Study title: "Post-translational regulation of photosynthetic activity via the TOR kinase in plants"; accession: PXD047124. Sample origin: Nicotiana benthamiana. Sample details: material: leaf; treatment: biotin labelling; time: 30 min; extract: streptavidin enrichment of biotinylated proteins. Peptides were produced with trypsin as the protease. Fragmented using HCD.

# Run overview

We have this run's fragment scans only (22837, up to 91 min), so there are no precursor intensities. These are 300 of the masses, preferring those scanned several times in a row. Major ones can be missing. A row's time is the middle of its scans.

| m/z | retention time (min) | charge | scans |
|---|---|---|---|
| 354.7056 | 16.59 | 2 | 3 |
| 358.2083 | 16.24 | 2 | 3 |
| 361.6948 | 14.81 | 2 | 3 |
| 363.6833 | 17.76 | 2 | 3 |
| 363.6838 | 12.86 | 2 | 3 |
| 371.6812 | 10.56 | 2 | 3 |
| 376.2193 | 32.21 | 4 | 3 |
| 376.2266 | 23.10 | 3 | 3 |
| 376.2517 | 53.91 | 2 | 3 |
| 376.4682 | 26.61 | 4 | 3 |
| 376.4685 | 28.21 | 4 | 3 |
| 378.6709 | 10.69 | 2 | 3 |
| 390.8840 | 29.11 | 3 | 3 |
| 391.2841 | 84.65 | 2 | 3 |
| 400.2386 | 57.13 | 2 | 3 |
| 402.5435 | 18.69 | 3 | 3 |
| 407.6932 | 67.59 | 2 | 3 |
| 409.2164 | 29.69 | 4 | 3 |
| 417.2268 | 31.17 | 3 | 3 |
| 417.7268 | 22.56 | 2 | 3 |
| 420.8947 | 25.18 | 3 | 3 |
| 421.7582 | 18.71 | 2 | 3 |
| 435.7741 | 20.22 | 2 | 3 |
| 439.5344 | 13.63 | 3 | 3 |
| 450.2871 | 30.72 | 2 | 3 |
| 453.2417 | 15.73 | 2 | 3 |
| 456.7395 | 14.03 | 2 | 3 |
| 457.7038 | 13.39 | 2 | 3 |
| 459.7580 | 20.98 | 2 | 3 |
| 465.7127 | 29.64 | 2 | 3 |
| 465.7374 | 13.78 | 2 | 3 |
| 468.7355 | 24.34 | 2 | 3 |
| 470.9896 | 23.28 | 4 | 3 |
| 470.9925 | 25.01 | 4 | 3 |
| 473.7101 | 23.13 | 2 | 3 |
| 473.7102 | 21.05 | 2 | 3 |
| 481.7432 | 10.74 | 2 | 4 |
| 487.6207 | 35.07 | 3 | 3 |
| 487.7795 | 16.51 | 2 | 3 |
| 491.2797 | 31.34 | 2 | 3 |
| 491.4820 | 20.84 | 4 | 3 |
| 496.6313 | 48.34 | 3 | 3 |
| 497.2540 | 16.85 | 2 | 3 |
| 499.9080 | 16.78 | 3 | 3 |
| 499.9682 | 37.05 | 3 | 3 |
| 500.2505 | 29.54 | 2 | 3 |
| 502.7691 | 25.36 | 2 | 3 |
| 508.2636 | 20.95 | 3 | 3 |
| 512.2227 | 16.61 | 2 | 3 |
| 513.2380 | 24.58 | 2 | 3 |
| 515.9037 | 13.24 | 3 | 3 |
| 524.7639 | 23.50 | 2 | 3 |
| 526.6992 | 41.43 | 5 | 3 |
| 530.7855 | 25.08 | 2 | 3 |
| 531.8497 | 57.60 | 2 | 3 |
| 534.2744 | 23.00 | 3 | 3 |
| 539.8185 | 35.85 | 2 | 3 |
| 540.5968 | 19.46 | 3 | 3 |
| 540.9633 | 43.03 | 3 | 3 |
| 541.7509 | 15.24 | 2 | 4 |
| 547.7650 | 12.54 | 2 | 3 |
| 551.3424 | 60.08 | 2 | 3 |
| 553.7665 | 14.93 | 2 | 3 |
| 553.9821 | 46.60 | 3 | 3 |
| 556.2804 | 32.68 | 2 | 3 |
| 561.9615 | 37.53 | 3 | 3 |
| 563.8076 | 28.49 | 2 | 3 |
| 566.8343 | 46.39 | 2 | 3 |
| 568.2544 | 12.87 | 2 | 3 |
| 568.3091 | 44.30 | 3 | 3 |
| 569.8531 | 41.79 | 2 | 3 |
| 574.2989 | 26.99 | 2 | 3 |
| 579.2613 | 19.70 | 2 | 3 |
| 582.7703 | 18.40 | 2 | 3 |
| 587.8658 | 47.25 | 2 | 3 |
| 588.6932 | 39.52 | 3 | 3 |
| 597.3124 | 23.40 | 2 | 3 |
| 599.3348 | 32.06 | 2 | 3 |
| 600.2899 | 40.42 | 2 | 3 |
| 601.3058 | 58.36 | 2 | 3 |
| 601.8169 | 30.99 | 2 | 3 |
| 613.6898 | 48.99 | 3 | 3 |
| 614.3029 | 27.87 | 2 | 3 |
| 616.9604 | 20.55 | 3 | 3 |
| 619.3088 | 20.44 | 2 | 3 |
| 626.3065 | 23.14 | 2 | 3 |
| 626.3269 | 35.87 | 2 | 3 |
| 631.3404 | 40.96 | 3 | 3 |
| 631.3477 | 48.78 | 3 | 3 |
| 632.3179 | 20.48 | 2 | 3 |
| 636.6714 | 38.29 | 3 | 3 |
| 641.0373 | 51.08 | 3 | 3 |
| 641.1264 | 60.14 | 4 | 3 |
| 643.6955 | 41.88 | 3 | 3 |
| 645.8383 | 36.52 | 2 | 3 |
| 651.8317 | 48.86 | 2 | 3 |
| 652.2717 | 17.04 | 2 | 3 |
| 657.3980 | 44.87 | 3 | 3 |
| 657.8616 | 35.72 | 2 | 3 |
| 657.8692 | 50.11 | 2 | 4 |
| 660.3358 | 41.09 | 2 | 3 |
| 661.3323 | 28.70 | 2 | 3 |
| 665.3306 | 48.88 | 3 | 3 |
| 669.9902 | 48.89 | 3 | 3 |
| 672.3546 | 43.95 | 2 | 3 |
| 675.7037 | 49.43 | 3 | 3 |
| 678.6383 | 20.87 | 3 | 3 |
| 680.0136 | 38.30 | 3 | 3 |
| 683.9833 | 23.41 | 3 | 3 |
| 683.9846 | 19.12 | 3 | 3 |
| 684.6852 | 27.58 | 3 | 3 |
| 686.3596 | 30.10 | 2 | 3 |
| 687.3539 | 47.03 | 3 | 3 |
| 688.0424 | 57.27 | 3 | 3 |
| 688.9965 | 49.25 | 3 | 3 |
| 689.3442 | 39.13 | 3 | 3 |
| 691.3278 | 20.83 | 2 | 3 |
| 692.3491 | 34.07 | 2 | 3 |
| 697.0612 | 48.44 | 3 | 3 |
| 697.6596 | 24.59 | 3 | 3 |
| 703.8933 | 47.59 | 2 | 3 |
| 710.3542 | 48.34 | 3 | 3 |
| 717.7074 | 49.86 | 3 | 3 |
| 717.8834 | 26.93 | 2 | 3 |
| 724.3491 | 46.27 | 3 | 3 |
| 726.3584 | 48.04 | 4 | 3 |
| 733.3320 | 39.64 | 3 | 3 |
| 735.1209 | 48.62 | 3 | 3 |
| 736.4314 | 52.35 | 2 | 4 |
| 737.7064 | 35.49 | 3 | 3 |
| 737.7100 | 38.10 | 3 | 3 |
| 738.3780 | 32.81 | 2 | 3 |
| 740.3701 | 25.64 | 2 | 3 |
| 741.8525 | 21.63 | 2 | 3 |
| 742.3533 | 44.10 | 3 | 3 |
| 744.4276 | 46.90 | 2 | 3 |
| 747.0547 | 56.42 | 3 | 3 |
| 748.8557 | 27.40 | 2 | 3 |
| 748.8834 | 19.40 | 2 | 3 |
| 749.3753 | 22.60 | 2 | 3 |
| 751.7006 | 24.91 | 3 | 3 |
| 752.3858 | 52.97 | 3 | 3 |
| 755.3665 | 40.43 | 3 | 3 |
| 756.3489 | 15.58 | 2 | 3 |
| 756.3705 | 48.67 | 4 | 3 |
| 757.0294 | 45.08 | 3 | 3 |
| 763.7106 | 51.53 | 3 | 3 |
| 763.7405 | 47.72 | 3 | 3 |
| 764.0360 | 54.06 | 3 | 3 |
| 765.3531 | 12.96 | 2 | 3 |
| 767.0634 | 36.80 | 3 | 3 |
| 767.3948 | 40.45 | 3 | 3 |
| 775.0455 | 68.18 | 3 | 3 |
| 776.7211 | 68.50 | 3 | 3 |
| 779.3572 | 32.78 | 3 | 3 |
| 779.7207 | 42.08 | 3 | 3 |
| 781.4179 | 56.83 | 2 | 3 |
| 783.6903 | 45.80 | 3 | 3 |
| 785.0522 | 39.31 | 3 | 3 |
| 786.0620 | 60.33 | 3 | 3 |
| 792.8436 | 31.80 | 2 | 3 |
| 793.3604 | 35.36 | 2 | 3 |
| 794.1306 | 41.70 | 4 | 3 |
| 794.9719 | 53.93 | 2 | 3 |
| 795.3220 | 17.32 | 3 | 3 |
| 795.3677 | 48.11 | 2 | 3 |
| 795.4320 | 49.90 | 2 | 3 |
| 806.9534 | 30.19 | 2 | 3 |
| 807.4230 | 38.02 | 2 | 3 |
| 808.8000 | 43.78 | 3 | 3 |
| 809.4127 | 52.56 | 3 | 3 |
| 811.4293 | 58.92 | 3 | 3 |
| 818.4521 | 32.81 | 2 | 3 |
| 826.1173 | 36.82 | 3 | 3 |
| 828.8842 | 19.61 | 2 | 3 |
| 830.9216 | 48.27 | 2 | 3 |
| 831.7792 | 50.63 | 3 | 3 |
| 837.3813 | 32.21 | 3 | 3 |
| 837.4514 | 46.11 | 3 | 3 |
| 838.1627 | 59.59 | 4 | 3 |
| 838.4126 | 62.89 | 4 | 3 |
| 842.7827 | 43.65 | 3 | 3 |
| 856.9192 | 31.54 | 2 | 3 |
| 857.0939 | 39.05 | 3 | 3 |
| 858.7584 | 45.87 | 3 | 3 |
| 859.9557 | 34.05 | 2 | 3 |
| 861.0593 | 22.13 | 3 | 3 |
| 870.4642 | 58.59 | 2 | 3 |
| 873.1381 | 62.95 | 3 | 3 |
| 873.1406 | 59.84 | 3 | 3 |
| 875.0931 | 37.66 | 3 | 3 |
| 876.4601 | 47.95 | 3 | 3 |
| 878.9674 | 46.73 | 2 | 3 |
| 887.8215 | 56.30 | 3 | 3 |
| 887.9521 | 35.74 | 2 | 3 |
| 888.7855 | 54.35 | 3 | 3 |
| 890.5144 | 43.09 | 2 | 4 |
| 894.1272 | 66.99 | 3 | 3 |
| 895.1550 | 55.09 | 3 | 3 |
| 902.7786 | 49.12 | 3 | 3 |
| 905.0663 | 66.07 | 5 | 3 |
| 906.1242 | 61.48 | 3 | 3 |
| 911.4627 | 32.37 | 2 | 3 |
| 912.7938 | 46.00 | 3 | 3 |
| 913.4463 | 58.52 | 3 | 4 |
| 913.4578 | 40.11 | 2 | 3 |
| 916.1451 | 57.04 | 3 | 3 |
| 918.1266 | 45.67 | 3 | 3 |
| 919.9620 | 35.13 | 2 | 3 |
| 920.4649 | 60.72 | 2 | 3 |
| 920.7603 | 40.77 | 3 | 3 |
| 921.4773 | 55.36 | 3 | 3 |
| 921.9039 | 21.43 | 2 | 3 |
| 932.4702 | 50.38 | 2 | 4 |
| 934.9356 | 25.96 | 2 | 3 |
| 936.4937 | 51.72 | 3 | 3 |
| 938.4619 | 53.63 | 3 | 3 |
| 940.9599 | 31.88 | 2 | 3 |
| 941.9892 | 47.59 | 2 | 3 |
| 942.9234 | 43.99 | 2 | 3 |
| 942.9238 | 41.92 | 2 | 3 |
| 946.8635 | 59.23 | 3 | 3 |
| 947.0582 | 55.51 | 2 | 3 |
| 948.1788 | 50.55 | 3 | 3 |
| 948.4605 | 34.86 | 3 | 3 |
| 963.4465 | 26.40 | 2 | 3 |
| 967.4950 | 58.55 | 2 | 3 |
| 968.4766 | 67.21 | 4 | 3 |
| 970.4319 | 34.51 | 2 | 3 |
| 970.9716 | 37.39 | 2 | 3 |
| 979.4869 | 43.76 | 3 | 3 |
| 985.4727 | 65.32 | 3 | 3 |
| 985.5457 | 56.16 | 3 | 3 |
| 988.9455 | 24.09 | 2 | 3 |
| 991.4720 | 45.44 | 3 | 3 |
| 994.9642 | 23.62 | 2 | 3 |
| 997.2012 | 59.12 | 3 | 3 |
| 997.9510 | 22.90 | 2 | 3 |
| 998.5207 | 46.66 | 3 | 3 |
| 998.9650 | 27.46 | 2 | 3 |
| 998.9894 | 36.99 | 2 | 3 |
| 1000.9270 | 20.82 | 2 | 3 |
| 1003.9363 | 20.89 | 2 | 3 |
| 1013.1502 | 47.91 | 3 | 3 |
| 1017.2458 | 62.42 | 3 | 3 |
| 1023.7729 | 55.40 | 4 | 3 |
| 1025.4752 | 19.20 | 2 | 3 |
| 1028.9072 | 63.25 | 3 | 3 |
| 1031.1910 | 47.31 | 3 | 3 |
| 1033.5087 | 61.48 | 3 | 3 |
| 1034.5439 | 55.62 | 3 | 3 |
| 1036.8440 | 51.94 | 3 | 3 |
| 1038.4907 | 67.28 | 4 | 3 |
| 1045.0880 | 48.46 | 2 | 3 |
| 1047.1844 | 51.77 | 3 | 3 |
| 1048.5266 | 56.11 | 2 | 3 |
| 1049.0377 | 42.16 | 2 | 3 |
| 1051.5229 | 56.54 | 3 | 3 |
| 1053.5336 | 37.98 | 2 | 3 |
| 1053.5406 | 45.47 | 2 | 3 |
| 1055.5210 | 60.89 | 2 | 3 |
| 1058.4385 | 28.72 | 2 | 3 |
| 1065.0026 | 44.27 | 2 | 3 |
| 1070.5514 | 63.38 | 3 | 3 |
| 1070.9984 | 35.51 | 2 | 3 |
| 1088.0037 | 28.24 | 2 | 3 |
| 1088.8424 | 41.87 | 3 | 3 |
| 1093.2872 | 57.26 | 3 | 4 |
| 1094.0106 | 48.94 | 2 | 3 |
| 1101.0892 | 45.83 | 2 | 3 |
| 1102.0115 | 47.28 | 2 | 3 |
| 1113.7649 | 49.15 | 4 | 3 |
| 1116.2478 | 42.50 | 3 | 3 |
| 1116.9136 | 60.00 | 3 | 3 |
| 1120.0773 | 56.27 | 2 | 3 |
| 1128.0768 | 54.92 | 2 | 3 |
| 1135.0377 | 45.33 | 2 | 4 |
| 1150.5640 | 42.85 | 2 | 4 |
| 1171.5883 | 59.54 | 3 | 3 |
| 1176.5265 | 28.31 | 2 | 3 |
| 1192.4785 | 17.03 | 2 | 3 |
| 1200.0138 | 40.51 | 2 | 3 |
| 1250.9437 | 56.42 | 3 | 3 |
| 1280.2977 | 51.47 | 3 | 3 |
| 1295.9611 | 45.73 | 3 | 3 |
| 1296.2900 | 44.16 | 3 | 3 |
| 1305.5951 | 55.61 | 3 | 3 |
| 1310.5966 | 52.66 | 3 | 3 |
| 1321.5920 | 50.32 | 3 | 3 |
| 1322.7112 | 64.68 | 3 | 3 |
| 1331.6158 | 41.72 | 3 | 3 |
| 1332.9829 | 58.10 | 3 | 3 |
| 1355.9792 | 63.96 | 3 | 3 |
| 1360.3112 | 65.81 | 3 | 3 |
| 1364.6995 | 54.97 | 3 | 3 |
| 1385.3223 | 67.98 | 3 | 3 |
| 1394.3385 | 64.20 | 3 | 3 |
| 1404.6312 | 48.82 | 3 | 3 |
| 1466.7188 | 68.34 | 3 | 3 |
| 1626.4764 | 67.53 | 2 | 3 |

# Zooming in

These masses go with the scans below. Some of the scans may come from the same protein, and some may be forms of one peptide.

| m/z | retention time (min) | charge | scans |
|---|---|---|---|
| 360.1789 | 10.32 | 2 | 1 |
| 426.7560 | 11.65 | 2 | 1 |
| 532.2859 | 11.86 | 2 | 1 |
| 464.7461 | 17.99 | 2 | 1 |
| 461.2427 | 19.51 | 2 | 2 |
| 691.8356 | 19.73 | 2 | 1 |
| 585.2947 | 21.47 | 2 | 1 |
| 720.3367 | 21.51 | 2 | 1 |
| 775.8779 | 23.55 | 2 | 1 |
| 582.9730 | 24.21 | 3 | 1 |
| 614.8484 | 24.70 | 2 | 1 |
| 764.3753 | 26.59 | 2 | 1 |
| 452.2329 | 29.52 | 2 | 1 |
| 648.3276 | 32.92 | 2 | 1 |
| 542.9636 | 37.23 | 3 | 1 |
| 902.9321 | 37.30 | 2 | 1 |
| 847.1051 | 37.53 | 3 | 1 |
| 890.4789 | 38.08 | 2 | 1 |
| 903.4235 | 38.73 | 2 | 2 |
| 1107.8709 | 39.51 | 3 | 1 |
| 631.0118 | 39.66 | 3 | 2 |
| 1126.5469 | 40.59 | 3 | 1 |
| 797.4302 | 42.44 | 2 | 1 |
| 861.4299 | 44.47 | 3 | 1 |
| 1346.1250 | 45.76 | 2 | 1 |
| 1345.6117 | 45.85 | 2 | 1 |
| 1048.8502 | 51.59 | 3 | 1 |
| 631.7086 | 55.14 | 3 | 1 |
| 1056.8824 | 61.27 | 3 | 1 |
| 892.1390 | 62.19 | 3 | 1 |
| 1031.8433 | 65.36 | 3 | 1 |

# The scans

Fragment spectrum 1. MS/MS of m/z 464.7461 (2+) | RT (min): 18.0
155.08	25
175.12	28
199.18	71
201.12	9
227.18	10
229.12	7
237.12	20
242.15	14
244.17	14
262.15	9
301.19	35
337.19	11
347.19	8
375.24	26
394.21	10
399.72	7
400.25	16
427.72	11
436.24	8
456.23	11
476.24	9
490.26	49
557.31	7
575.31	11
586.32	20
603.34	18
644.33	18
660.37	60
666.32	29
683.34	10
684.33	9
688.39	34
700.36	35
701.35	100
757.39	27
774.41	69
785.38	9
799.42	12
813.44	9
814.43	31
Rank 1: GPNGLDLSR - 0.99
Interpreted peaks:
| m/z | ion |
|---|---|
| 155.08 | b2 |
| 175.12 | y1 |
| 201.12 | int LS |
| 229.12 | int LD |
| 237.12 | y4-NH3(2+) |
| 262.15 | y2 |
| 375.24 | y3 |
| 427.72 | y8-NH3(2+) |
| 436.24 | y8(2+) |
| 456.23 | p-NH3(2+) |
| 490.26 | y4 |
| 586.32 | y5-NH3 |
| 603.34 | y5 |
| 660.37 | y6 |
| 757.39 | y7-NH3 |
| 774.41 | y7 |

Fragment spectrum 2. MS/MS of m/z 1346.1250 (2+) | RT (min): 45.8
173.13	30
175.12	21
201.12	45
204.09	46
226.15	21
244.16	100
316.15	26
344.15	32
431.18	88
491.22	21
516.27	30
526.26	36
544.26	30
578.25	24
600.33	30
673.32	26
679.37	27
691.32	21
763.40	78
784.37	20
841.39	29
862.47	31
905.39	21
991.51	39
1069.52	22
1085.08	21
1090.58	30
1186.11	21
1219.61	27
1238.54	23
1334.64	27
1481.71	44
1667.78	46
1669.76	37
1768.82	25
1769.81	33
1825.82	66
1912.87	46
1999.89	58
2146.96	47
Rank 1: TVDDIFSSGTGEFDEVEVYENIPK with an M+1 precursor - 0.99
Interpreted peaks:
| m/z | ion |
|---|---|
| 173.13 | a2 |
| 201.12 | b2 |
| 226.15 | y2-H2O |
| 244.16 | y2 |
| 316.15 | b3 |
| 344.15 | int DDI |
| 431.18 | b4 |
| 491.22 | int DDIF |
| 516.27 | a5 |
| 526.26 | b5-H2O |
| 544.26 | b5 |
| 600.33 | y5 |
| 673.32 | b6-H2O |
| 691.32 | b6 |
| 763.40 | y6 |
| 862.47 | y7 |
| 991.51 | y8 |
| 1090.58 | y9 |
| 1219.61 | y10 |
| 1334.64 | y11 |
| 1481.71 | y12 |
| 1667.78 | y14 |
| 1768.82 | y15 |
| 1769.81 | y15 isotope |
| 1825.82 | y16 |
| 1912.87 | y17 |
| 1999.89 | y18 |
| 2146.96 | y19 |

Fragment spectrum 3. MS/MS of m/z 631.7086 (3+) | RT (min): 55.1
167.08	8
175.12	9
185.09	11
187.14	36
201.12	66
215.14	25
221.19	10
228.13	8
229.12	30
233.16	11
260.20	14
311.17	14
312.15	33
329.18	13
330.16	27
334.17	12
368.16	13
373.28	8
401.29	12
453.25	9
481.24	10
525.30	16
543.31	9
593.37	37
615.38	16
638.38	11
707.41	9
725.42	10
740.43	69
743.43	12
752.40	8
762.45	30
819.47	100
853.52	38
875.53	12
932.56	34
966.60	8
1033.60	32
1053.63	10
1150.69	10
Rank 1: ITNLTLSPSIIFGYLLK - 0.99
Interpreted peaks:
| m/z | ion |
|---|---|
| 167.08 | int SP-H2O |
| 185.09 | int SP |
| 187.14 | y3(2+) |
| 201.12 | int LS |
| 215.14 | b2 |
| 228.13 | int NL |
| 260.20 | y2 |
| 311.17 | b3-H2O |
| 312.15 | b3-NH3 |
| 329.18 | b3 |
| 334.17 | int GYL |
| 368.16 | int FGY |
| 373.28 | y3 |
| 525.30 | b5-H2O |
| 543.31 | b5 |
| 593.37 | y5 |
| 638.38 | b6-H2O |
| 725.42 | b7-H2O |
| 740.43 | y6 |
| 743.43 | b7 |
| 853.52 | y7 |
| 966.60 | y8 |
| 1053.63 | y9 |
| 1150.69 | y10 |
Likely interfering peptide: DITLGFVDLLR, charge 2, m/z 631.36; its peaks: y1 175.12, b2 229.12, b3 330.16, y3 401.29, y5 615.38, y6 762.45, y7 819.47, y8 932.56, y9 1033.60

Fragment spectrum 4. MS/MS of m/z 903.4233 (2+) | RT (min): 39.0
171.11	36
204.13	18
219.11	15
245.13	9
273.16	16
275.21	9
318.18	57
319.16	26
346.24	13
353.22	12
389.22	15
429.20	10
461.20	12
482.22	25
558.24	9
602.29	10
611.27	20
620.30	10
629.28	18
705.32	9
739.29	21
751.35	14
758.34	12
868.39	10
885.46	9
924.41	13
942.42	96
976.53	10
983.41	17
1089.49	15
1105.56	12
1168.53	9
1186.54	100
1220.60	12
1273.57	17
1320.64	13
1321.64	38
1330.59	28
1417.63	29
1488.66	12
Rank 1: AVFASGSPFPSFEYN[+0.9840]GK - 0.99
Interpreted peaks:
| m/z | ion |
|---|---|
| 171.11 | b2 |
| 204.13 | y2 |
| 219.11 | int FA |
| 245.13 | int PF |
| 318.18 | b3 |
| 319.16 | y3 |
| 389.22 | b4 |
| 461.20 | int PSFE |
| 482.22 | y4 |
| 602.29 | b7-H2O |
| 611.27 | y5 |
| 620.30 | b7 |
| 705.32 | int PFPSFE |
| 739.29 | int PSFEYN[+0.9840] |
| 758.34 | y6 |
| 924.41 | y8-H2O |
| 942.42 | y8 |
| 1089.49 | y9 |
| 1168.53 | y10-H2O |
| 1186.54 | y10 |
| 1273.57 | y11 |
| 1330.59 | y12 |
| 1417.63 | y13 |
| 1488.66 | y14 |

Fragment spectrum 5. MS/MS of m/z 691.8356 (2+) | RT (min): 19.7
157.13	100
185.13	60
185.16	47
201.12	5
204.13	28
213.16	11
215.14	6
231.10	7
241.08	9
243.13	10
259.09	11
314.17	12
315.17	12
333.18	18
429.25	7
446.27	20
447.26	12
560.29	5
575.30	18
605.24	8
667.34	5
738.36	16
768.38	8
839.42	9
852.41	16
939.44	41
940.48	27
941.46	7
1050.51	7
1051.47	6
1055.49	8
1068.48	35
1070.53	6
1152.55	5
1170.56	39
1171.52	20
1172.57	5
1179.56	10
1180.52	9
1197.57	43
Rank 1: VIDDTATYEVEK - 0.95
Interpreted peaks:
| m/z | ion |
|---|---|
| 185.16 | a2 |
| 213.16 | b2 |
| 667.34 | y5 |
| 768.38 | y6 |
| 839.42 | y7 |
| 1055.49 | y9 |
Likely interfering peptide: ALEESNYELEGK, charge 2, m/z 691.33; its peaks: b2 185.13, y2 204.13, b3 314.17, y3 333.18, y5 575.30, y6 738.36, y7 852.41, y8 939.44, y9 1068.48

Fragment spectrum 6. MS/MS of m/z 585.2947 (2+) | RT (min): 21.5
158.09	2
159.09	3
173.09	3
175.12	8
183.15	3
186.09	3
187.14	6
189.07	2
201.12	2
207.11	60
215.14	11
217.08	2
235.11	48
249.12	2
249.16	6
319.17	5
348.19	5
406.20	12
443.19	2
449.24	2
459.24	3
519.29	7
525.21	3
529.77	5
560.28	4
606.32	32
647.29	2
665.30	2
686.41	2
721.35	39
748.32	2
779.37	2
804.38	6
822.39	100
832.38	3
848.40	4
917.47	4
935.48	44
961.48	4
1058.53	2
Rank 1: AYITDSLSSGR - 0.99
Interpreted peaks:
| m/z | ion |
|---|---|
| 158.09 | y1-NH3 |
| 175.12 | y1 |
| 187.14 | int IT-CO |
| 201.12 | int SL |
| 207.11 | a2 |
| 215.14 | int IT |
| 217.08 | int TD |
| 235.11 | b2 |
| 319.17 | y3 |
| 348.19 | b3 |
| 406.20 | y4 |
| 449.24 | b4 |
| 459.24 | y9-H2O(2+) |
| 519.29 | y5 |
| 606.32 | y6 |
| 721.35 | y7 |
| 804.38 | y8-H2O |
| 822.39 | y8 |
| 917.47 | y9-H2O |
| 935.48 | y9 |

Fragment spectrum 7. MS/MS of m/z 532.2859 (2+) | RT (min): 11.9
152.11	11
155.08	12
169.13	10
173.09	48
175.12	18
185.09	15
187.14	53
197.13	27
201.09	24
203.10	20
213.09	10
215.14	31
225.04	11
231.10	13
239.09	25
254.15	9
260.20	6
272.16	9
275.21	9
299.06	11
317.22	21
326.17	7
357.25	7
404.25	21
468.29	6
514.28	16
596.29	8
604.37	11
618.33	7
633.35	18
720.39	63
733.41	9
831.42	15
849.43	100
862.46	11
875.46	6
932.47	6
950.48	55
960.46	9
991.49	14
Rank 1: LTESTQSGIK - 0.99
Interpreted peaks:
| m/z | ion |
|---|---|
| 187.14 | a2 |
| 197.13 | b2-H2O |
| 203.10 | int TE-CO |
| 213.09 | int TE-H2O |
| 215.14 | b2 |
| 231.10 | int TE |
| 260.20 | y2 |
| 317.22 | y3 |
| 326.17 | b3-H2O |
| 404.25 | y4 |
| 633.35 | y6 |
| 720.39 | y7 |
| 831.42 | y8-H2O |
| 849.43 | y8 |
| 932.47 | y9-H2O |
| 950.48 | y9 |
Likely interfering peptide: AETTAEEEETEVKK, charge 3, m/z 531.92; its peaks: b2 201.09, y2 275.21, y5 604.37, y6 733.41, y7 862.46, y8 991.49

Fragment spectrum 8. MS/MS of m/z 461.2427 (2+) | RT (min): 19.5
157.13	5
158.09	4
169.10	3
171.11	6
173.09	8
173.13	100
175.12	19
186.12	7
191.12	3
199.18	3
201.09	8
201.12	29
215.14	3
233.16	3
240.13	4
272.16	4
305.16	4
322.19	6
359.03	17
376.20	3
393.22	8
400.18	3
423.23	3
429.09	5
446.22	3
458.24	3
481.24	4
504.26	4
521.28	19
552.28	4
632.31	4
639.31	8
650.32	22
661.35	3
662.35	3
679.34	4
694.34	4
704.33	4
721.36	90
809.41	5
Rank 1: SLAEQAFR - 0.99
Interpreted peaks:
| m/z | ion |
|---|---|
| 158.09 | y1-NH3 |
| 173.09 | int AE-CO |
| 173.13 | a2 |
| 175.12 | y1 |
| 201.09 | int AE |
| 201.12 | b2 |
| 272.16 | b3 |
| 305.16 | y2-NH3 |
| 322.19 | y2 |
| 376.20 | y3-NH3 |
| 393.22 | y3 |
| 400.18 | int AEQA |
| 504.26 | y4-NH3 |
| 521.28 | y4 |
| 632.31 | y5-H2O |
| 650.32 | y5 |
| 704.33 | y6-NH3 |
| 721.36 | y6 |

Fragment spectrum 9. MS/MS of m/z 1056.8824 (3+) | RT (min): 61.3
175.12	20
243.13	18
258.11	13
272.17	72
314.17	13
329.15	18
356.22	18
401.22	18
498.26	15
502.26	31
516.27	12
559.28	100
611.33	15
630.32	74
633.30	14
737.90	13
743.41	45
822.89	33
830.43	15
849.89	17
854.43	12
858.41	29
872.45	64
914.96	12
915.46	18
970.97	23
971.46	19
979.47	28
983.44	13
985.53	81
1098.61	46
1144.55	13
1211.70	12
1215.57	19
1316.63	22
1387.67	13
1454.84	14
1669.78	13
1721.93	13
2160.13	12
Rank 1: TLTEALNSGQEATAQEALELLIELAGTEPR - 0.99
Interpreted peaks:
| m/z | ion |
|---|---|
| 175.12 | y1 |
| 243.13 | int LE |
| 258.11 | int QE |
| 272.17 | y2 |
| 314.17 | int EAL |
| 329.15 | int QEA |
| 356.22 | int LEL |
| 401.22 | y3 |
| 498.26 | b5-H2O |
| 502.26 | y4 |
| 516.27 | b5 |
| 559.28 | y5 |
| 611.33 | b6-H2O |
| 630.32 | y6 |
| 743.41 | b7 |
| 830.43 | b8 |
| 854.43 | y8-H2O |
| 872.45 | y8 |
| 985.53 | y9 |
| 1098.61 | y10 |
| 1144.55 | b11 |
| 1211.70 | y11 |
| 1215.57 | b12 |
| 1316.63 | b13 |
| 1387.67 | b14 |

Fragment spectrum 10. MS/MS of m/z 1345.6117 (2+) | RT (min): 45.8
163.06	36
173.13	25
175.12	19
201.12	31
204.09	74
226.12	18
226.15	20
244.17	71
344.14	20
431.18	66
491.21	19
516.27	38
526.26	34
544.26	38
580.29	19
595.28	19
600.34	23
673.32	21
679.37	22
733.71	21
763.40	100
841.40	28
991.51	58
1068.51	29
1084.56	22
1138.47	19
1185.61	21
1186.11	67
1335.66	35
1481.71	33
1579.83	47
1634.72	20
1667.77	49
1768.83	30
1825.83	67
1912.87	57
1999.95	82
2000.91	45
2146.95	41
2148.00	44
Rank 1: TVDDIFSSGTGEFDEVEVYENIPK - 0.90
Interpreted peaks:
| m/z | ion |
|---|---|
| 173.13 | a2 |
| 201.12 | b2 |
| 226.15 | y2-H2O |
| 244.17 | y2 |
| 344.14 | int DDI |
| 431.18 | b4 |
| 491.21 | int DDIF |
| 526.26 | b5-H2O |
| 544.26 | b5 |
| 600.34 | y5 |
| 673.32 | b6-H2O |
| 763.40 | y6 |
| 991.51 | y8 |
| 1481.71 | y12 |
| 1667.77 | y14 |
| 1768.83 | y15 |
| 1825.83 | y16 |
| 1912.87 | y17 |
| 2146.95 | y19 |

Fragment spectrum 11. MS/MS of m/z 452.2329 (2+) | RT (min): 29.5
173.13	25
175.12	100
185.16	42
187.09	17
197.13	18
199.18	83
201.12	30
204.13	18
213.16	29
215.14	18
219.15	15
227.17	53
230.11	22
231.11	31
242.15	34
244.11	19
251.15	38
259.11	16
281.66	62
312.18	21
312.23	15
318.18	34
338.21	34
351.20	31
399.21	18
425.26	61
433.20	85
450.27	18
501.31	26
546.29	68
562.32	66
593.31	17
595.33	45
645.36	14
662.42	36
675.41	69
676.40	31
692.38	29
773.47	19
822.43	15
Rank 1: [-17.0265]-QFVIDGNK - 0.98
Interpreted peaks:
| m/z | ion |
|---|---|
| 231.11 | a2 |
| 259.11 | b2 |
| 318.18 | y3 |
| 433.20 | y4 |
| 546.29 | y5 |
| 645.36 | y6 |

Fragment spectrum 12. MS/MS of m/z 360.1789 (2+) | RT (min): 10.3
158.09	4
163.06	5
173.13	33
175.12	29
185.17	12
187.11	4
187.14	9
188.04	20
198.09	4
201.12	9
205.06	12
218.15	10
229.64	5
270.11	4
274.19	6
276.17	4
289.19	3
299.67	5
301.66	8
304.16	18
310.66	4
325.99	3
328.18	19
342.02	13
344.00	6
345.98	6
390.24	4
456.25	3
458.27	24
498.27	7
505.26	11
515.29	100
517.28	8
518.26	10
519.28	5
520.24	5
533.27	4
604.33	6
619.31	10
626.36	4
Rank 1: GM[+15.9949]GPSVR - 0.98
Interpreted peaks:
| m/z | ion |
|---|---|
| 158.09 | y1-NH3 |
| 175.12 | y1 |
| 187.11 | int SV |
| 198.09 | b3-CH4SO |
| 205.06 | b2 |
| 229.64 | y4(2+) |
| 274.19 | y2 |
| 328.18 | p-CH4SO(2+) |
| 458.27 | y4 |
| 498.27 | y5-NH3 |
| 515.29 | y5 |

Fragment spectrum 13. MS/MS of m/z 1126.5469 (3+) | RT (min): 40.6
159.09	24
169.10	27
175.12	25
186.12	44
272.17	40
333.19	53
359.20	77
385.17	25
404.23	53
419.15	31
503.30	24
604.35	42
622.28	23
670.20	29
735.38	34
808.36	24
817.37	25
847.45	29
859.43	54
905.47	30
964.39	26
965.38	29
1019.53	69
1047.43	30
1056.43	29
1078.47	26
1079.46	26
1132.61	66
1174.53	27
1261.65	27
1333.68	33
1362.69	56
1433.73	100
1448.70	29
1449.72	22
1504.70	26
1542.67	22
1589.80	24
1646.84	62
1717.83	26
Rank 1: SAEYM[+15.9949]TH[+57.0215]APLGSLNSVGGVATEINAVNYVSPR - 0.25
Interpreted peaks:
| m/z | ion |
|---|---|
| 169.10 | int AP |
| 175.12 | y1 |
| 272.17 | y2 |
| 359.20 | y3 |
| 735.38 | y6 |
| 808.36 | b15-NH3(2+) |
| 905.47 | y8 |
| 964.39 | b8 |
| 1019.53 | y9 |
| 1132.61 | y10 |
| 1174.53 | b10 |
| 1261.65 | y11 |
| 1362.69 | y12 |
| 1433.73 | y13 |
| 1646.84 | y16 |

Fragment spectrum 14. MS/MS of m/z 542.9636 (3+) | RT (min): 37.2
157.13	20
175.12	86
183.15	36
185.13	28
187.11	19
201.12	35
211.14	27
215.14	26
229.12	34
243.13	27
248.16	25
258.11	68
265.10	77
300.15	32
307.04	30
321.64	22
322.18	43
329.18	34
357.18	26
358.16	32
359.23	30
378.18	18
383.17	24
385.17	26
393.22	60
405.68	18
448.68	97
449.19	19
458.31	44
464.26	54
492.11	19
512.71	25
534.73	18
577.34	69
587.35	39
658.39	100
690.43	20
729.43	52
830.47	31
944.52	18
Rank 1: AADVIAAANTAAEVALR - 0.99
Interpreted peaks:
| m/z | ion |
|---|---|
| 175.12 | y1 |
| 258.11 | b3 |
| 300.15 | int AEV |
| 329.18 | a4 |
| 357.18 | b4 |
| 458.31 | y4 |
| 587.35 | y5 |
| 658.39 | y6 |
| 729.43 | y7 |
| 830.47 | y8 |
| 944.52 | y9 |

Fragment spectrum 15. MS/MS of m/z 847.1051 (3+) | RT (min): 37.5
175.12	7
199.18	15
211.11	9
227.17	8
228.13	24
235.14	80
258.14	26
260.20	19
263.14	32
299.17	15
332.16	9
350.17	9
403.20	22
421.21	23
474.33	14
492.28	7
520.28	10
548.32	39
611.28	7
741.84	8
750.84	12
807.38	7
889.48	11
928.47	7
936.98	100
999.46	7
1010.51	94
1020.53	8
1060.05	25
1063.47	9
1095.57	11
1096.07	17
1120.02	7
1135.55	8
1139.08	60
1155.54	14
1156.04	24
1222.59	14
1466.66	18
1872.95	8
Rank 1: YVSAVFPTGTEELRGDEVDTIIK - 0.90
Interpreted peaks:
| m/z | ion |
|---|---|
| 199.18 | int II-CO |
| 227.17 | int II |
| 235.14 | a2 |
| 258.14 | int VSA |
| 260.20 | y2 |
| 263.14 | b2 |
| 332.16 | b3-H2O |
| 350.17 | b3 |
| 403.20 | b4-H2O |
| 421.21 | b4 |
| 474.33 | y4 |
| 492.28 | a5 |
| 520.28 | b5 |
| 928.47 | y17-NH3(2+) |
| 936.98 | y17(2+) |
| 1010.51 | y18(2+) |
| 1060.05 | y19(2+) |
| 1095.57 | y20(2+) |
| 1096.07 | y20(2+) isotope |
| 1139.08 | y21(2+) |
| 1872.95 | y17 |

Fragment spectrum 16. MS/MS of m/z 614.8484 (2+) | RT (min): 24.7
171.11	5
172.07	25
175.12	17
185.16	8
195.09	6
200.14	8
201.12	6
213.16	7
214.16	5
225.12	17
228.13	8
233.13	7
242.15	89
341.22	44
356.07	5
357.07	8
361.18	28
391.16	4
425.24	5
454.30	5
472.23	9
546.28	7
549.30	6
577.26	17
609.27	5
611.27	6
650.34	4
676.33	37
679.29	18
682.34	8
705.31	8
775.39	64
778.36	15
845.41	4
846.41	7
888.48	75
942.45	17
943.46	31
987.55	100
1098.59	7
Rank 1: IQVIVVTDGER - 0.99
Interpreted peaks:
| m/z | ion |
|---|---|
| 175.12 | y1 |
| 185.16 | int VI-CO |
| 200.14 | int QV-CO |
| 201.12 | int VT |
| 213.16 | int VI |
| 214.16 | a2 |
| 225.12 | b2-NH3 |
| 228.13 | int QV |
| 242.15 | b2 |
| 341.22 | b3 |
| 361.18 | y3 |
| 454.30 | b4 |
| 549.30 | y10-H2O(2+) |
| 577.26 | y5 |
| 676.33 | y6 |
| 775.39 | y7 |
| 888.48 | y8 |
| 987.55 | y9 |

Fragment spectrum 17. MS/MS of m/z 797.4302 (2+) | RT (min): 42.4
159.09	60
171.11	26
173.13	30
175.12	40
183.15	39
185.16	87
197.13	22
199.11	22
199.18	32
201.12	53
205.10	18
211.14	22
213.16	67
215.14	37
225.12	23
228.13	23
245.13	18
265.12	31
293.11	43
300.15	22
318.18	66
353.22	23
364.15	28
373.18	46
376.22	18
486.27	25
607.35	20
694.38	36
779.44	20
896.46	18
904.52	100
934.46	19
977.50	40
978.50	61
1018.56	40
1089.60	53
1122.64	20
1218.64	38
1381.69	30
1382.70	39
Rank 1: LVYEANPLSFLAEK - 0.99
Interpreted peaks:
| m/z | ion |
|---|---|
| 185.16 | a2 |
| 213.16 | b2 |
| 364.15 | int YEA |
| 376.22 | b3 |
| 607.35 | y5 |
| 694.38 | y6 |
| 904.52 | y8 |
| 1018.56 | y9 |
| 1089.60 | y10 |
| 1218.64 | y11 |
| 1381.69 | y12 |
| 1382.70 | y12 isotope |

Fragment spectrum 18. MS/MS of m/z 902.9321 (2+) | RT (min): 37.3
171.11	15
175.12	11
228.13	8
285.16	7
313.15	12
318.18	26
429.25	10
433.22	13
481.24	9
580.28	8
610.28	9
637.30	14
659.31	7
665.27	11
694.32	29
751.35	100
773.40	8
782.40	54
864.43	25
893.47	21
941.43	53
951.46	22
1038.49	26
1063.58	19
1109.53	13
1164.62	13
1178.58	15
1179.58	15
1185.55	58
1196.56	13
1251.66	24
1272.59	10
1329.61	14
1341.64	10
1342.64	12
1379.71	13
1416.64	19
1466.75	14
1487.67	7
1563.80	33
Relative to scan 4, this peptide measures about 0.98 Da lighter. Recurring here: that scan's b2 and b3. Moved by the same mass: scan 4's y4 to 481.24, y5 to 610.28, y8 to 941.43, y10 to 1185.55, y11 to 1272.59.
Rank 1: AVFASGSPFPSFEYNGK - 0.99
Interpreted peaks:
| m/z | ion |
|---|---|
| 171.11 | b2 |
| 318.18 | b3 |
| 481.24 | y4 |
| 610.28 | y5 |
| 864.43 | b9 |
| 941.43 | y8 |
| 1185.55 | y10 |
| 1272.59 | y11 |
| 1329.61 | y12 |
| 1416.64 | y13 |
| 1487.67 | b14 |
Likely interfering peptide: GGGGSFGYSYGGGSGGGFSASSLGGGFGGGSR, charge 3, m/z 902.39; its peaks: y1 175.12, y5 433.22, y6 580.28, y7 637.30, y8 694.32, y9 751.35, y11 951.46, y12 1038.49, y13 1109.53, y14 1196.56

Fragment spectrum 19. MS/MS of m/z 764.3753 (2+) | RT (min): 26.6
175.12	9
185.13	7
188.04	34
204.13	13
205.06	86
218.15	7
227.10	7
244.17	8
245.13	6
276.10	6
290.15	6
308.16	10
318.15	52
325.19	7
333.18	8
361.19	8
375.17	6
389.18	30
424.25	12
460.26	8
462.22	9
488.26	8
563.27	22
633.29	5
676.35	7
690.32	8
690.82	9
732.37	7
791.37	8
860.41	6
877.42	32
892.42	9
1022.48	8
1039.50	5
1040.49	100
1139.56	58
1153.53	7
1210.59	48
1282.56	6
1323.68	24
Rank 1: GM[+15.9949]LAVYNSLTEEGK - 0.99
Interpreted peaks:
| m/z | ion |
|---|---|
| 185.13 | int LA |
| 204.13 | y2 |
| 205.06 | b2 |
| 290.15 | a3 |
| 318.15 | b3 |
| 325.19 | b4-CH4SO |
| 333.18 | y3 |
| 361.19 | a4 |
| 389.18 | b4 |
| 424.25 | b5-CH4SO |
| 460.26 | a5 |
| 462.22 | y4 |
| 488.26 | b5 |
| 563.27 | y5 |
| 676.35 | y6 |
| 732.37 | p-CH4SO(2+) |
| 877.42 | y8 |
| 1022.48 | y9-H2O |
| 1040.49 | y9 |
| 1139.56 | y10 |
| 1210.59 | y11 |
| 1323.68 | y12 |

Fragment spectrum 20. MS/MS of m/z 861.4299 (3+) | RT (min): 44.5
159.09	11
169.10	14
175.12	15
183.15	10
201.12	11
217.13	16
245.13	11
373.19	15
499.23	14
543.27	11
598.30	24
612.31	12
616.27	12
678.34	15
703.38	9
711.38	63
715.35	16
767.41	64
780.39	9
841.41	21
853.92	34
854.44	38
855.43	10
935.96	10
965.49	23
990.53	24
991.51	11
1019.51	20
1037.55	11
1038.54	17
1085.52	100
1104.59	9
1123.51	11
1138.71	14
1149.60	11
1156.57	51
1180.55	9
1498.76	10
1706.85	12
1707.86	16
Rank 1: VHDFVIPFQENVAPFYTVESSR with an M+1 precursor - 0.90
Interpreted peaks:
| m/z | ion |
|---|---|
| 169.10 | int AP |
| 175.12 | y1 |
| 201.12 | int TV |
| 245.13 | y2-NH3 |
| 373.19 | int PFQ |
| 499.23 | b4 |
| 543.27 | y9(2+) |
| 598.30 | b5 |
| 616.27 | int PFQEN |
| 678.34 | y6 |
| 711.38 | b6 |
| 715.35 | int PFQENV |
| 841.41 | y7 |
| 855.43 | p-NH3(3+) |
| 935.96 | y16(2+) |
| 1085.52 | y9 |
| 1156.57 | y10 |

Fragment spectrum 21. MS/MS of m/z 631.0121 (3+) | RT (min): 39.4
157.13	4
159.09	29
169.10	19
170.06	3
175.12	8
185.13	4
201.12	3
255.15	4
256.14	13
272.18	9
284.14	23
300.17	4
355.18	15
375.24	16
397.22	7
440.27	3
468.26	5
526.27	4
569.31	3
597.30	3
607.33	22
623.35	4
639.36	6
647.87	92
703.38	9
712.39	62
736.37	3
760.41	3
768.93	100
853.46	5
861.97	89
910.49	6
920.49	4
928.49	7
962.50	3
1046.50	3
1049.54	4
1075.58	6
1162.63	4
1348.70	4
Rank 1: APWLEPLRGPNGLDLSR - 0.99
Interpreted peaks:
| m/z | ion |
|---|---|
| 159.09 | imm W |
| 169.10 | b2 |
| 175.12 | y1 |
| 201.12 | int LS |
| 256.14 | int PW-CO |
| 272.18 | int WL-CO |
| 284.14 | int PW |
| 300.17 | int WL |
| 355.18 | b3 |
| 375.24 | y3 |
| 397.22 | int PWL |
| 440.27 | a4 |
| 468.26 | b4 |
| 526.27 | int PWLE |
| 569.31 | a5 |
| 597.30 | b5 |
| 607.33 | b11-H2O(2+) |
| 639.36 | y12-NH3(2+) |
| 647.87 | y12(2+) |
| 703.38 | y13-H2O(2+) |
| 712.39 | y13(2+) |
| 760.41 | y14-NH3(2+) |
| 768.93 | y14(2+) |
| 853.46 | y8-H2O |
| 861.97 | y15(2+) |
| 910.49 | y16(2+) |
| 928.49 | y9 |

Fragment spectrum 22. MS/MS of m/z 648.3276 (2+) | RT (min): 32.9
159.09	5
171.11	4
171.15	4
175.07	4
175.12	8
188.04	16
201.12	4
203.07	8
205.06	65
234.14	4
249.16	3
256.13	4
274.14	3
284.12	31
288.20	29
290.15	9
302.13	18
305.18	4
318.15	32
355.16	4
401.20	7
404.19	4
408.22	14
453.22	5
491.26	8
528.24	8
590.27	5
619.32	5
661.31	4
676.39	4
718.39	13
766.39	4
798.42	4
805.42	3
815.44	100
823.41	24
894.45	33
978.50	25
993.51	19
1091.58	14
Rank 1: GM[+15.9949]IYPPFADIR - 0.99
Interpreted peaks:
| m/z | ion |
|---|---|
| 175.12 | y1 |
| 205.06 | b2 |
| 288.20 | y2 |
| 290.15 | a3 |
| 318.15 | b3 |
| 408.22 | y7(2+) |
| 528.24 | int PPFAD |
| 718.39 | y6 |
| 798.42 | y7-NH3 |
| 815.44 | y7 |
| 978.50 | y8 |
| 1091.58 | y9 |

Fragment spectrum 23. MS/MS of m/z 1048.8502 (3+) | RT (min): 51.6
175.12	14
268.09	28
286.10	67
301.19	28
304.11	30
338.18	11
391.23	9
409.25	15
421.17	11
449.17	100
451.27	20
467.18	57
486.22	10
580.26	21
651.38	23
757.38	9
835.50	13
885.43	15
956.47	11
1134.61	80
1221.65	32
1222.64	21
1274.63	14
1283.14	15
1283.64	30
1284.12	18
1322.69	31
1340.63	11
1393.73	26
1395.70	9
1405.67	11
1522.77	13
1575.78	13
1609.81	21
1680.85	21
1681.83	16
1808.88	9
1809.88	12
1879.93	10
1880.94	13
Rank 1: [+42.0106]-SSSYLPATTDSLAQASEATSPSDAISILYR - 0.99
Interpreted peaks:
| m/z | ion |
|---|---|
| 175.12 | y1 |
| 286.10 | b3-H2O |
| 304.11 | b3 |
| 338.18 | y2 |
| 409.25 | y7-H2O(2+) |
| 449.17 | b4-H2O |
| 451.27 | y3 |
| 467.18 | b4 |
| 486.22 | int PATTD |
| 580.26 | b5 |
| 651.38 | y5 |
| 835.50 | y7 |
| 1134.61 | y10 |
| 1221.65 | y11 |
| 1274.63 | y25-NH3(2+) |
| 1283.14 | y25(2+) |
| 1283.64 | y25(2+) isotope |
| 1322.69 | y12 |
| 1393.73 | y13 |
| 1522.77 | y14 |
| 1609.81 | y15 |
| 1680.85 | y16 |
| 1808.88 | y17 |
| 1809.88 | y17 isotope |
| 1879.93 | y18 |
| 1880.94 | y18 isotope |

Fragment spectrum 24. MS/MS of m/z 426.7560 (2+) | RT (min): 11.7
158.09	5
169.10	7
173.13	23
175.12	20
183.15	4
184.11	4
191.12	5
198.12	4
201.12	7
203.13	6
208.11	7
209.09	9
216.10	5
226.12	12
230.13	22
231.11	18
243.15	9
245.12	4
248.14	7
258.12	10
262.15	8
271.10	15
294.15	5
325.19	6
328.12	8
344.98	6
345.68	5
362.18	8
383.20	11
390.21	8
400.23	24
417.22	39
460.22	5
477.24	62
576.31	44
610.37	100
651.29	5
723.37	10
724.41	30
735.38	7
Rank 1: KNPIPQR - 0.90
Interpreted peaks:
| m/z | ion |
|---|---|
| 158.09 | y1-NH3 |
| 175.12 | y1 |
| 226.12 | b2-NH3 |
| 243.15 | b2 |
| 325.19 | int NPI |
| 383.20 | y3-NH3 |
| 400.23 | y3 |
| 610.37 | y5 |
| 724.41 | y6 |

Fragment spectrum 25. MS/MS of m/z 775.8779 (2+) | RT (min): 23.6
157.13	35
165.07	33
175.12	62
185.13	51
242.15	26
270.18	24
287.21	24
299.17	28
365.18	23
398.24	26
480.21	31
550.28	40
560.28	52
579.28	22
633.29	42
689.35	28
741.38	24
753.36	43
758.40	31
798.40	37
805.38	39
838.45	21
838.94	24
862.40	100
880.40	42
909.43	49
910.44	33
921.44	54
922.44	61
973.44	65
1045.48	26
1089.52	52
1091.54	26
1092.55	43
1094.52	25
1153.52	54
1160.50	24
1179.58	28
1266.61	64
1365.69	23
Rank 1: VGLQYQGPEVDAM[+15.9949]K - 0.99
Interpreted peaks:
| m/z | ion |
|---|---|
| 270.18 | b3 |
| 299.17 | int GLQ |
| 365.18 | y3 |
| 398.24 | b4 |
| 480.21 | y4 |
| 579.28 | y5 |
| 689.35 | b6 |
| 741.38 | y7-CH4SO |
| 798.40 | y8-CH4SO |
| 805.38 | y7 |
| 862.40 | y8 |
| 1089.52 | y10-CH4SO |
| 1153.52 | y10 |

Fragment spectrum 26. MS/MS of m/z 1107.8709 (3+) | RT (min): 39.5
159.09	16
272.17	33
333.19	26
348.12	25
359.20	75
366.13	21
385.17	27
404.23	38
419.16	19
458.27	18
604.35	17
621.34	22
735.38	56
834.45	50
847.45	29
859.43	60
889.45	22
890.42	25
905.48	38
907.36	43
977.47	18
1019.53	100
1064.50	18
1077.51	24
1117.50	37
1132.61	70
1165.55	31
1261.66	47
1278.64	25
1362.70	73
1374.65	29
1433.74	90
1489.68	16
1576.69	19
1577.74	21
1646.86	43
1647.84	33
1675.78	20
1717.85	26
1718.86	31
Rank 1: SAEYM[+15.9949]THAPLGSLN[+0.9840]SVGGVATEINAVNYVSPR - 0.95
Interpreted peaks:
| m/z | ion |
|---|---|
| 272.17 | y2 |
| 359.20 | y3 |
| 458.27 | y4 |
| 621.34 | y5 |
| 735.38 | y6 |
| 834.45 | y7 |
| 905.48 | y8 |
| 907.36 | b8 |
| 1019.53 | y9 |
| 1117.50 | b10 |
| 1132.61 | y10 |
| 1261.66 | y11 |
| 1362.70 | y12 |
| 1374.65 | b13 |
| 1433.74 | y13 |
| 1489.68 | b14 |
| 1576.69 | b15 |
| 1646.86 | y16 |
| 1675.78 | b16 |

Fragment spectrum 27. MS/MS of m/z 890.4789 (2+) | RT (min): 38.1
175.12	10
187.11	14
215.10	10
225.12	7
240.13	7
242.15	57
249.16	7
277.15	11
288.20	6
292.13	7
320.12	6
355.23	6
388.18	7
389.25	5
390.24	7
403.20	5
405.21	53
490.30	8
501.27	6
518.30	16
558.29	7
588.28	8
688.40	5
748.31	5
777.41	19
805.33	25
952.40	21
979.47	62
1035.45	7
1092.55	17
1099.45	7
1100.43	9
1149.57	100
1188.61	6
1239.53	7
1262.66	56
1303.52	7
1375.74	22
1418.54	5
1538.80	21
Rank 1: LQYLLGISDSTAETLR - 0.99
Interpreted peaks:
| m/z | ion |
|---|---|
| 175.12 | y1 |
| 225.12 | b2-NH3 |
| 242.15 | b2 |
| 249.16 | int YL-CO |
| 277.15 | int YL |
| 288.20 | y2 |
| 292.13 | int QY |
| 388.18 | b3-NH3 |
| 389.25 | y3 |
| 390.24 | int YLL |
| 405.21 | b3 |
| 490.30 | a4 |
| 501.27 | b4-NH3 |
| 518.30 | b4 |
| 688.40 | b6 |
| 777.41 | y7 |
| 979.47 | y9 |
| 1092.55 | y10 |
| 1149.57 | y11 |
| 1262.66 | b12 |
| 1375.74 | y13 |
| 1538.80 | y14 |

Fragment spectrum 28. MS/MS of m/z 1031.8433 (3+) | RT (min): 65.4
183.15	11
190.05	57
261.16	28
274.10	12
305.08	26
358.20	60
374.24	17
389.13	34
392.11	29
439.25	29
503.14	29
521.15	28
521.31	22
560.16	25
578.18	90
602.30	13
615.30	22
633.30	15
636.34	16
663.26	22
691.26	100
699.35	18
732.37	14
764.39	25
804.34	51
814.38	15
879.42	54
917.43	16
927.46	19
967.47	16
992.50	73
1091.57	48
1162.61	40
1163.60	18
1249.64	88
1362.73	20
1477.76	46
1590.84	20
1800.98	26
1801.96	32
Rank 1: none found

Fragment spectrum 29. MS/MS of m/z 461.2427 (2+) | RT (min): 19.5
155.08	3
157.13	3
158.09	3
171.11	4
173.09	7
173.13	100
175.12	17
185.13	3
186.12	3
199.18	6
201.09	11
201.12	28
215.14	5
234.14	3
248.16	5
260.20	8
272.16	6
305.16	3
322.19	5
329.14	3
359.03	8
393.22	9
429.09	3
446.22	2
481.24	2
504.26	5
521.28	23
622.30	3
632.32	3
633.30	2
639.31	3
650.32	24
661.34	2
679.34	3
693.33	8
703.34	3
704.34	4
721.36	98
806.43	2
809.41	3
Same precursor as scan 8 and at about the same time. Shared peaks include that scan's b2, b3, y1, y2, y3, y4, y5 and y6.
Rank 1: SLAEQAFR - 0.99
Interpreted peaks:
| m/z | ion |
|---|---|
| 157.13 | int LA-CO |
| 158.09 | y1-NH3 |
| 173.09 | int AE-CO |
| 173.13 | a2 |
| 175.12 | y1 |
| 185.13 | int LA |
| 201.09 | int AE |
| 201.12 | b2 |
| 272.16 | b3 |
| 305.16 | y2-NH3 |
| 322.19 | y2 |
| 329.14 | int AEQ |
| 393.22 | y3 |
| 504.26 | y4-NH3 |
| 521.28 | y4 |
| 632.32 | y5-H2O |
| 633.30 | y5-NH3 |
| 650.32 | y5 |
| 703.34 | y6-H2O |
| 704.34 | y6-NH3 |
| 721.36 | y6 |

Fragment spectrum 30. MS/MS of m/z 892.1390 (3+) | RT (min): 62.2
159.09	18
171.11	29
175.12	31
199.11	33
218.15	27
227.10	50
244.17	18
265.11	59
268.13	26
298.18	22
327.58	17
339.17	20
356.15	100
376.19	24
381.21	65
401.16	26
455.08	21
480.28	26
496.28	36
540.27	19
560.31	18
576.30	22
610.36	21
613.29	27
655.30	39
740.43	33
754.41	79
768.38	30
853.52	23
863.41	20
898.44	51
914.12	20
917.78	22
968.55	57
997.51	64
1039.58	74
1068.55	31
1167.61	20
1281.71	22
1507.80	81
Rank 1: AVPSTPLSWEVPEELADLFIVYAK - 0.90
Interpreted peaks:
| m/z | ion |
|---|---|
| 159.09 | imm W |
| 171.11 | b2 |
| 199.11 | int TP |
| 218.15 | y2 |
| 227.10 | int PE |
| 298.18 | int PLS |
| 356.15 | int PEE |
| 376.19 | int DLF |
| 381.21 | y3 |
| 480.28 | y4 |
| 540.27 | int PEELA |
| 740.43 | y6 |
| 754.41 | y13(2+) |
| 853.52 | y7 |
| 968.55 | y8 |
| 1039.58 | y9 |
| 1068.55 | b10 |
| 1167.61 | b11 |
| 1281.71 | y11 |
| 1507.80 | y13 |

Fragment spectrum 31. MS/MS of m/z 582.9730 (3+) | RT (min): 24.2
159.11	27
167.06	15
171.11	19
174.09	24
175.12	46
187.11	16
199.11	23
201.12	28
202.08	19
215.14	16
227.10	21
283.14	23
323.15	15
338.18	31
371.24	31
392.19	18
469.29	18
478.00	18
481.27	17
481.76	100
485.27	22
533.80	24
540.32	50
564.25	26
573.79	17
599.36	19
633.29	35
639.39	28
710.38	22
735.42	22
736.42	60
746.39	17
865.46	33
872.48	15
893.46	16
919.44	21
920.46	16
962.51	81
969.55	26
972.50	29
Rank 1: RLAQAVTSGDLEAAESK with an M+1 precursor - 0.70
Interpreted peaks:
| m/z | ion |
|---|---|
| 469.29 | b4 |
| 540.32 | b5 |
| 639.39 | b6 |
| 919.44 | y9 |

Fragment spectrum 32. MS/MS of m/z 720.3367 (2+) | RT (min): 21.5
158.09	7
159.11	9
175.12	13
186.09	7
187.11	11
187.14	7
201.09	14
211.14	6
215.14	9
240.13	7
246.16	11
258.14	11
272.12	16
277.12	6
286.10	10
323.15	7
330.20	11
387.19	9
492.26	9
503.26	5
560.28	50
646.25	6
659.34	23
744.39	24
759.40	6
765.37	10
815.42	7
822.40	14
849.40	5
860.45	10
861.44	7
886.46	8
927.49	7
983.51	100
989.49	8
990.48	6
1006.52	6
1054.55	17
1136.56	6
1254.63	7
Rank 1: SSEFETAIQNGEK - 0.90
Interpreted peaks:
| m/z | ion |
|---|---|
| 258.14 | y2-H2O |
| 286.10 | b3-H2O |
| 560.28 | y10-NH3(2+) |
| 759.40 | y7 |
| 860.45 | y8 |
| 989.49 | y9 |
| 1136.56 | y10 |

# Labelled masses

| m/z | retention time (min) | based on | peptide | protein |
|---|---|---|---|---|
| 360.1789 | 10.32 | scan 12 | GM[+15.9949]GPSVR | Ketol-acid reductoisomerase (A0A1U7XXS5) |
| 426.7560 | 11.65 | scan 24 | KNPIPQR | cox2 |
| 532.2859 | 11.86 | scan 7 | LTESTQSGIK | Importin-5 (A0A1S3YFI2) |
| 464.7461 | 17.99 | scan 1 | GPNGLDLSR | psbC |
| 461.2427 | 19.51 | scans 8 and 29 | SLAEQAFR | Protein TIC110, chloroplastic (A0A1U7XRZ6) |
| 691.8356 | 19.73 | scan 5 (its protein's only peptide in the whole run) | VIDDTATYEVEK | EAS3 (rests on one peptide) |
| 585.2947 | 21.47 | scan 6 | AYITDSLSSGR | Protein TIC110, chloroplastic (A0A1U7XRZ6) |
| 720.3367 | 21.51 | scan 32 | SSEFETAIQNGEK | LOW QUALITY PROTEIN: protein transport protein SEC31 homolog B-like (A0A1S3YC29) |
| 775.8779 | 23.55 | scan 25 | VGLQYQGPEVDAM[+15.9949]K | 26S proteasome non-ATPase regulatory subunit 11 homolog (A0A1S4B826) |
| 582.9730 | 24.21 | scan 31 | RLAQAVTSGDLEAAESK with an M+1 precursor (uncertain) | Protein TIC110, chloroplastic (A0A1U7XRZ6), if the peptide is right |
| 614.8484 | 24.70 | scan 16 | IQVIVVTDGER | Malic enzyme (A0A1U7WMN8) |
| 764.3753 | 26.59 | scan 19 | GM[+15.9949]LAVYNSLTEEGK | Ketol-acid reductoisomerase (A0A1U7XXS5) |
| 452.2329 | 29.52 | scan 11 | [-17.0265]-QFVIDGNK | ERBB-3 BINDING PROTEIN 1 (A0A1U7VZQ1) |
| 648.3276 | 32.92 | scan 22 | GM[+15.9949]IYPPFADIR | Malic enzyme (A0A1U7WMN8) |
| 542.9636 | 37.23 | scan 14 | AADVIAAANTAAEVALR | ERBB-3 BINDING PROTEIN 1 (A0A1U7VZQ1) |
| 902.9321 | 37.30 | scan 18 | AVFASGSPFPSFEYNGK | Malic enzyme (A0A1U7WMN8) |
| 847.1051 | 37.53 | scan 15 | YVSAVFPTGTEELRGDEVDTIIK | Protein TIC110, chloroplastic (A0A1U7XRZ6) |
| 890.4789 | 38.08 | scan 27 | LQYLLGISDSTAETLR | a variant or close relative of Protein TIC110, chloroplastic (A0A1U7XRZ6) |
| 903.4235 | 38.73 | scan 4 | AVFASGSPFPSFEYN[+0.9840]GK | Malic enzyme (A0A1U7WMN8) |
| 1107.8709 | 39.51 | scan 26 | SAEYM[+15.9949]THAPLGSLN[+0.9840]SVGGVATEINAVNYVSPR | psbC |
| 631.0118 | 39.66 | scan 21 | APWLEPLRGPNGLDLSR | psbC |
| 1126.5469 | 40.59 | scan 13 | SAEYM[+15.9949]TH[+57.0215]APLGSLNSVGGVATEINAVNYVSPR (only a guess) | psbC, if the peptide is right |
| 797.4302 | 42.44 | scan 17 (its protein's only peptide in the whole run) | LVYEANPLSFLAEK | fructose-bisphosphatase (A0A1U7XP83) (rests on one peptide) |
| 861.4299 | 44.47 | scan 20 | VHDFVIPFQENVAPFYTVESSR with an M+1 precursor | Uncharacterized oxidoreductase At4g09670-like (A0A1U7XWP8) |
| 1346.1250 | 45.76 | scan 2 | TVDDIFSSGTGEFDEVEVYENIPK with an M+1 precursor | Protein TIC110, chloroplastic (A0A1U7XRZ6) |
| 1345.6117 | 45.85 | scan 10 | TVDDIFSSGTGEFDEVEVYENIPK | Protein TIC110, chloroplastic (A0A1U7XRZ6) |
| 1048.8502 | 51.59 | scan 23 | [+42.0106]-SSSYLPATTDSLAQASEATSPSDAISILYR | 26S proteasome non-ATPase regulatory subunit 11 homolog (A0A1S4B826) |
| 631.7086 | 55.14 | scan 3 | ITNLTLSPSIIFGYLLK | psbC |
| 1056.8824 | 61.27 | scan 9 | TLTEALNSGQEATAQEALELLIELAGTEPR | Importin-5 (A0A1S3YFI2) |
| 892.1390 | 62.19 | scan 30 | AVPSTPLSWEVPEELADLFIVYAK | Protein TIC110, chloroplastic (A0A1U7XRZ6) |
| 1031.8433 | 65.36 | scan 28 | unknown | - |

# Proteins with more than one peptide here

- Scans 1, 3, 21 and 26: 4 peptides of Photosystem II CP43 reaction center protein (psbC, Q3C1I3, Nicotiana sylvestris). These scans cover residues 187-203, 351-367 and 380-411 of its 461 residues. Scan 13 may belong here too.
- Scans 2, 6, 8, 10, 15, 27, 29 and 30: 6 peptides of Protein TIC110, chloroplastic (LOC104236906, A0A1U7XRZ6, Nicotiana sylvestris) or of its close relatives. Scan 31 may belong here too.
- Scans 4, 16, 18 and 22: 3 peptides of Malic enzyme (LOC104228983, A0A1U7WMN8, Nicotiana sylvestris). These scans cover residues 182-192, 467-483 and 535-545 of its 591 residues.
- Scans 7 and 9: 2 peptides of Importin-5 (LOC107775544, A0A1S3YFI2, Nicotiana tabacum). These scans cover residues 91-100 and 230-259 of its 1111 residues.
- Scans 11 and 14: 2 peptides of ERBB-3 BINDING PROTEIN 1 (LOC104223493, A0A1U7VZQ1, Nicotiana sylvestris). These scans cover residues 137-153 and 190-197 of its 387 residues.
- Scans 12 and 19: 2 peptides of Ketol-acid reductoisomerase (LOC104242379, A0A1U7XXS5, Nicotiana sylvestris). These scans cover residues 247-253 and 362-375 of its 588 residues.
- Scans 23 and 25: 2 peptides of 26S proteasome non-ATPase regulatory subunit 11 homolog (LOC107805482, A0A1S4B826, Nicotiana tabacum). These scans cover residues 2-31 and 275-288 of its 423 residues.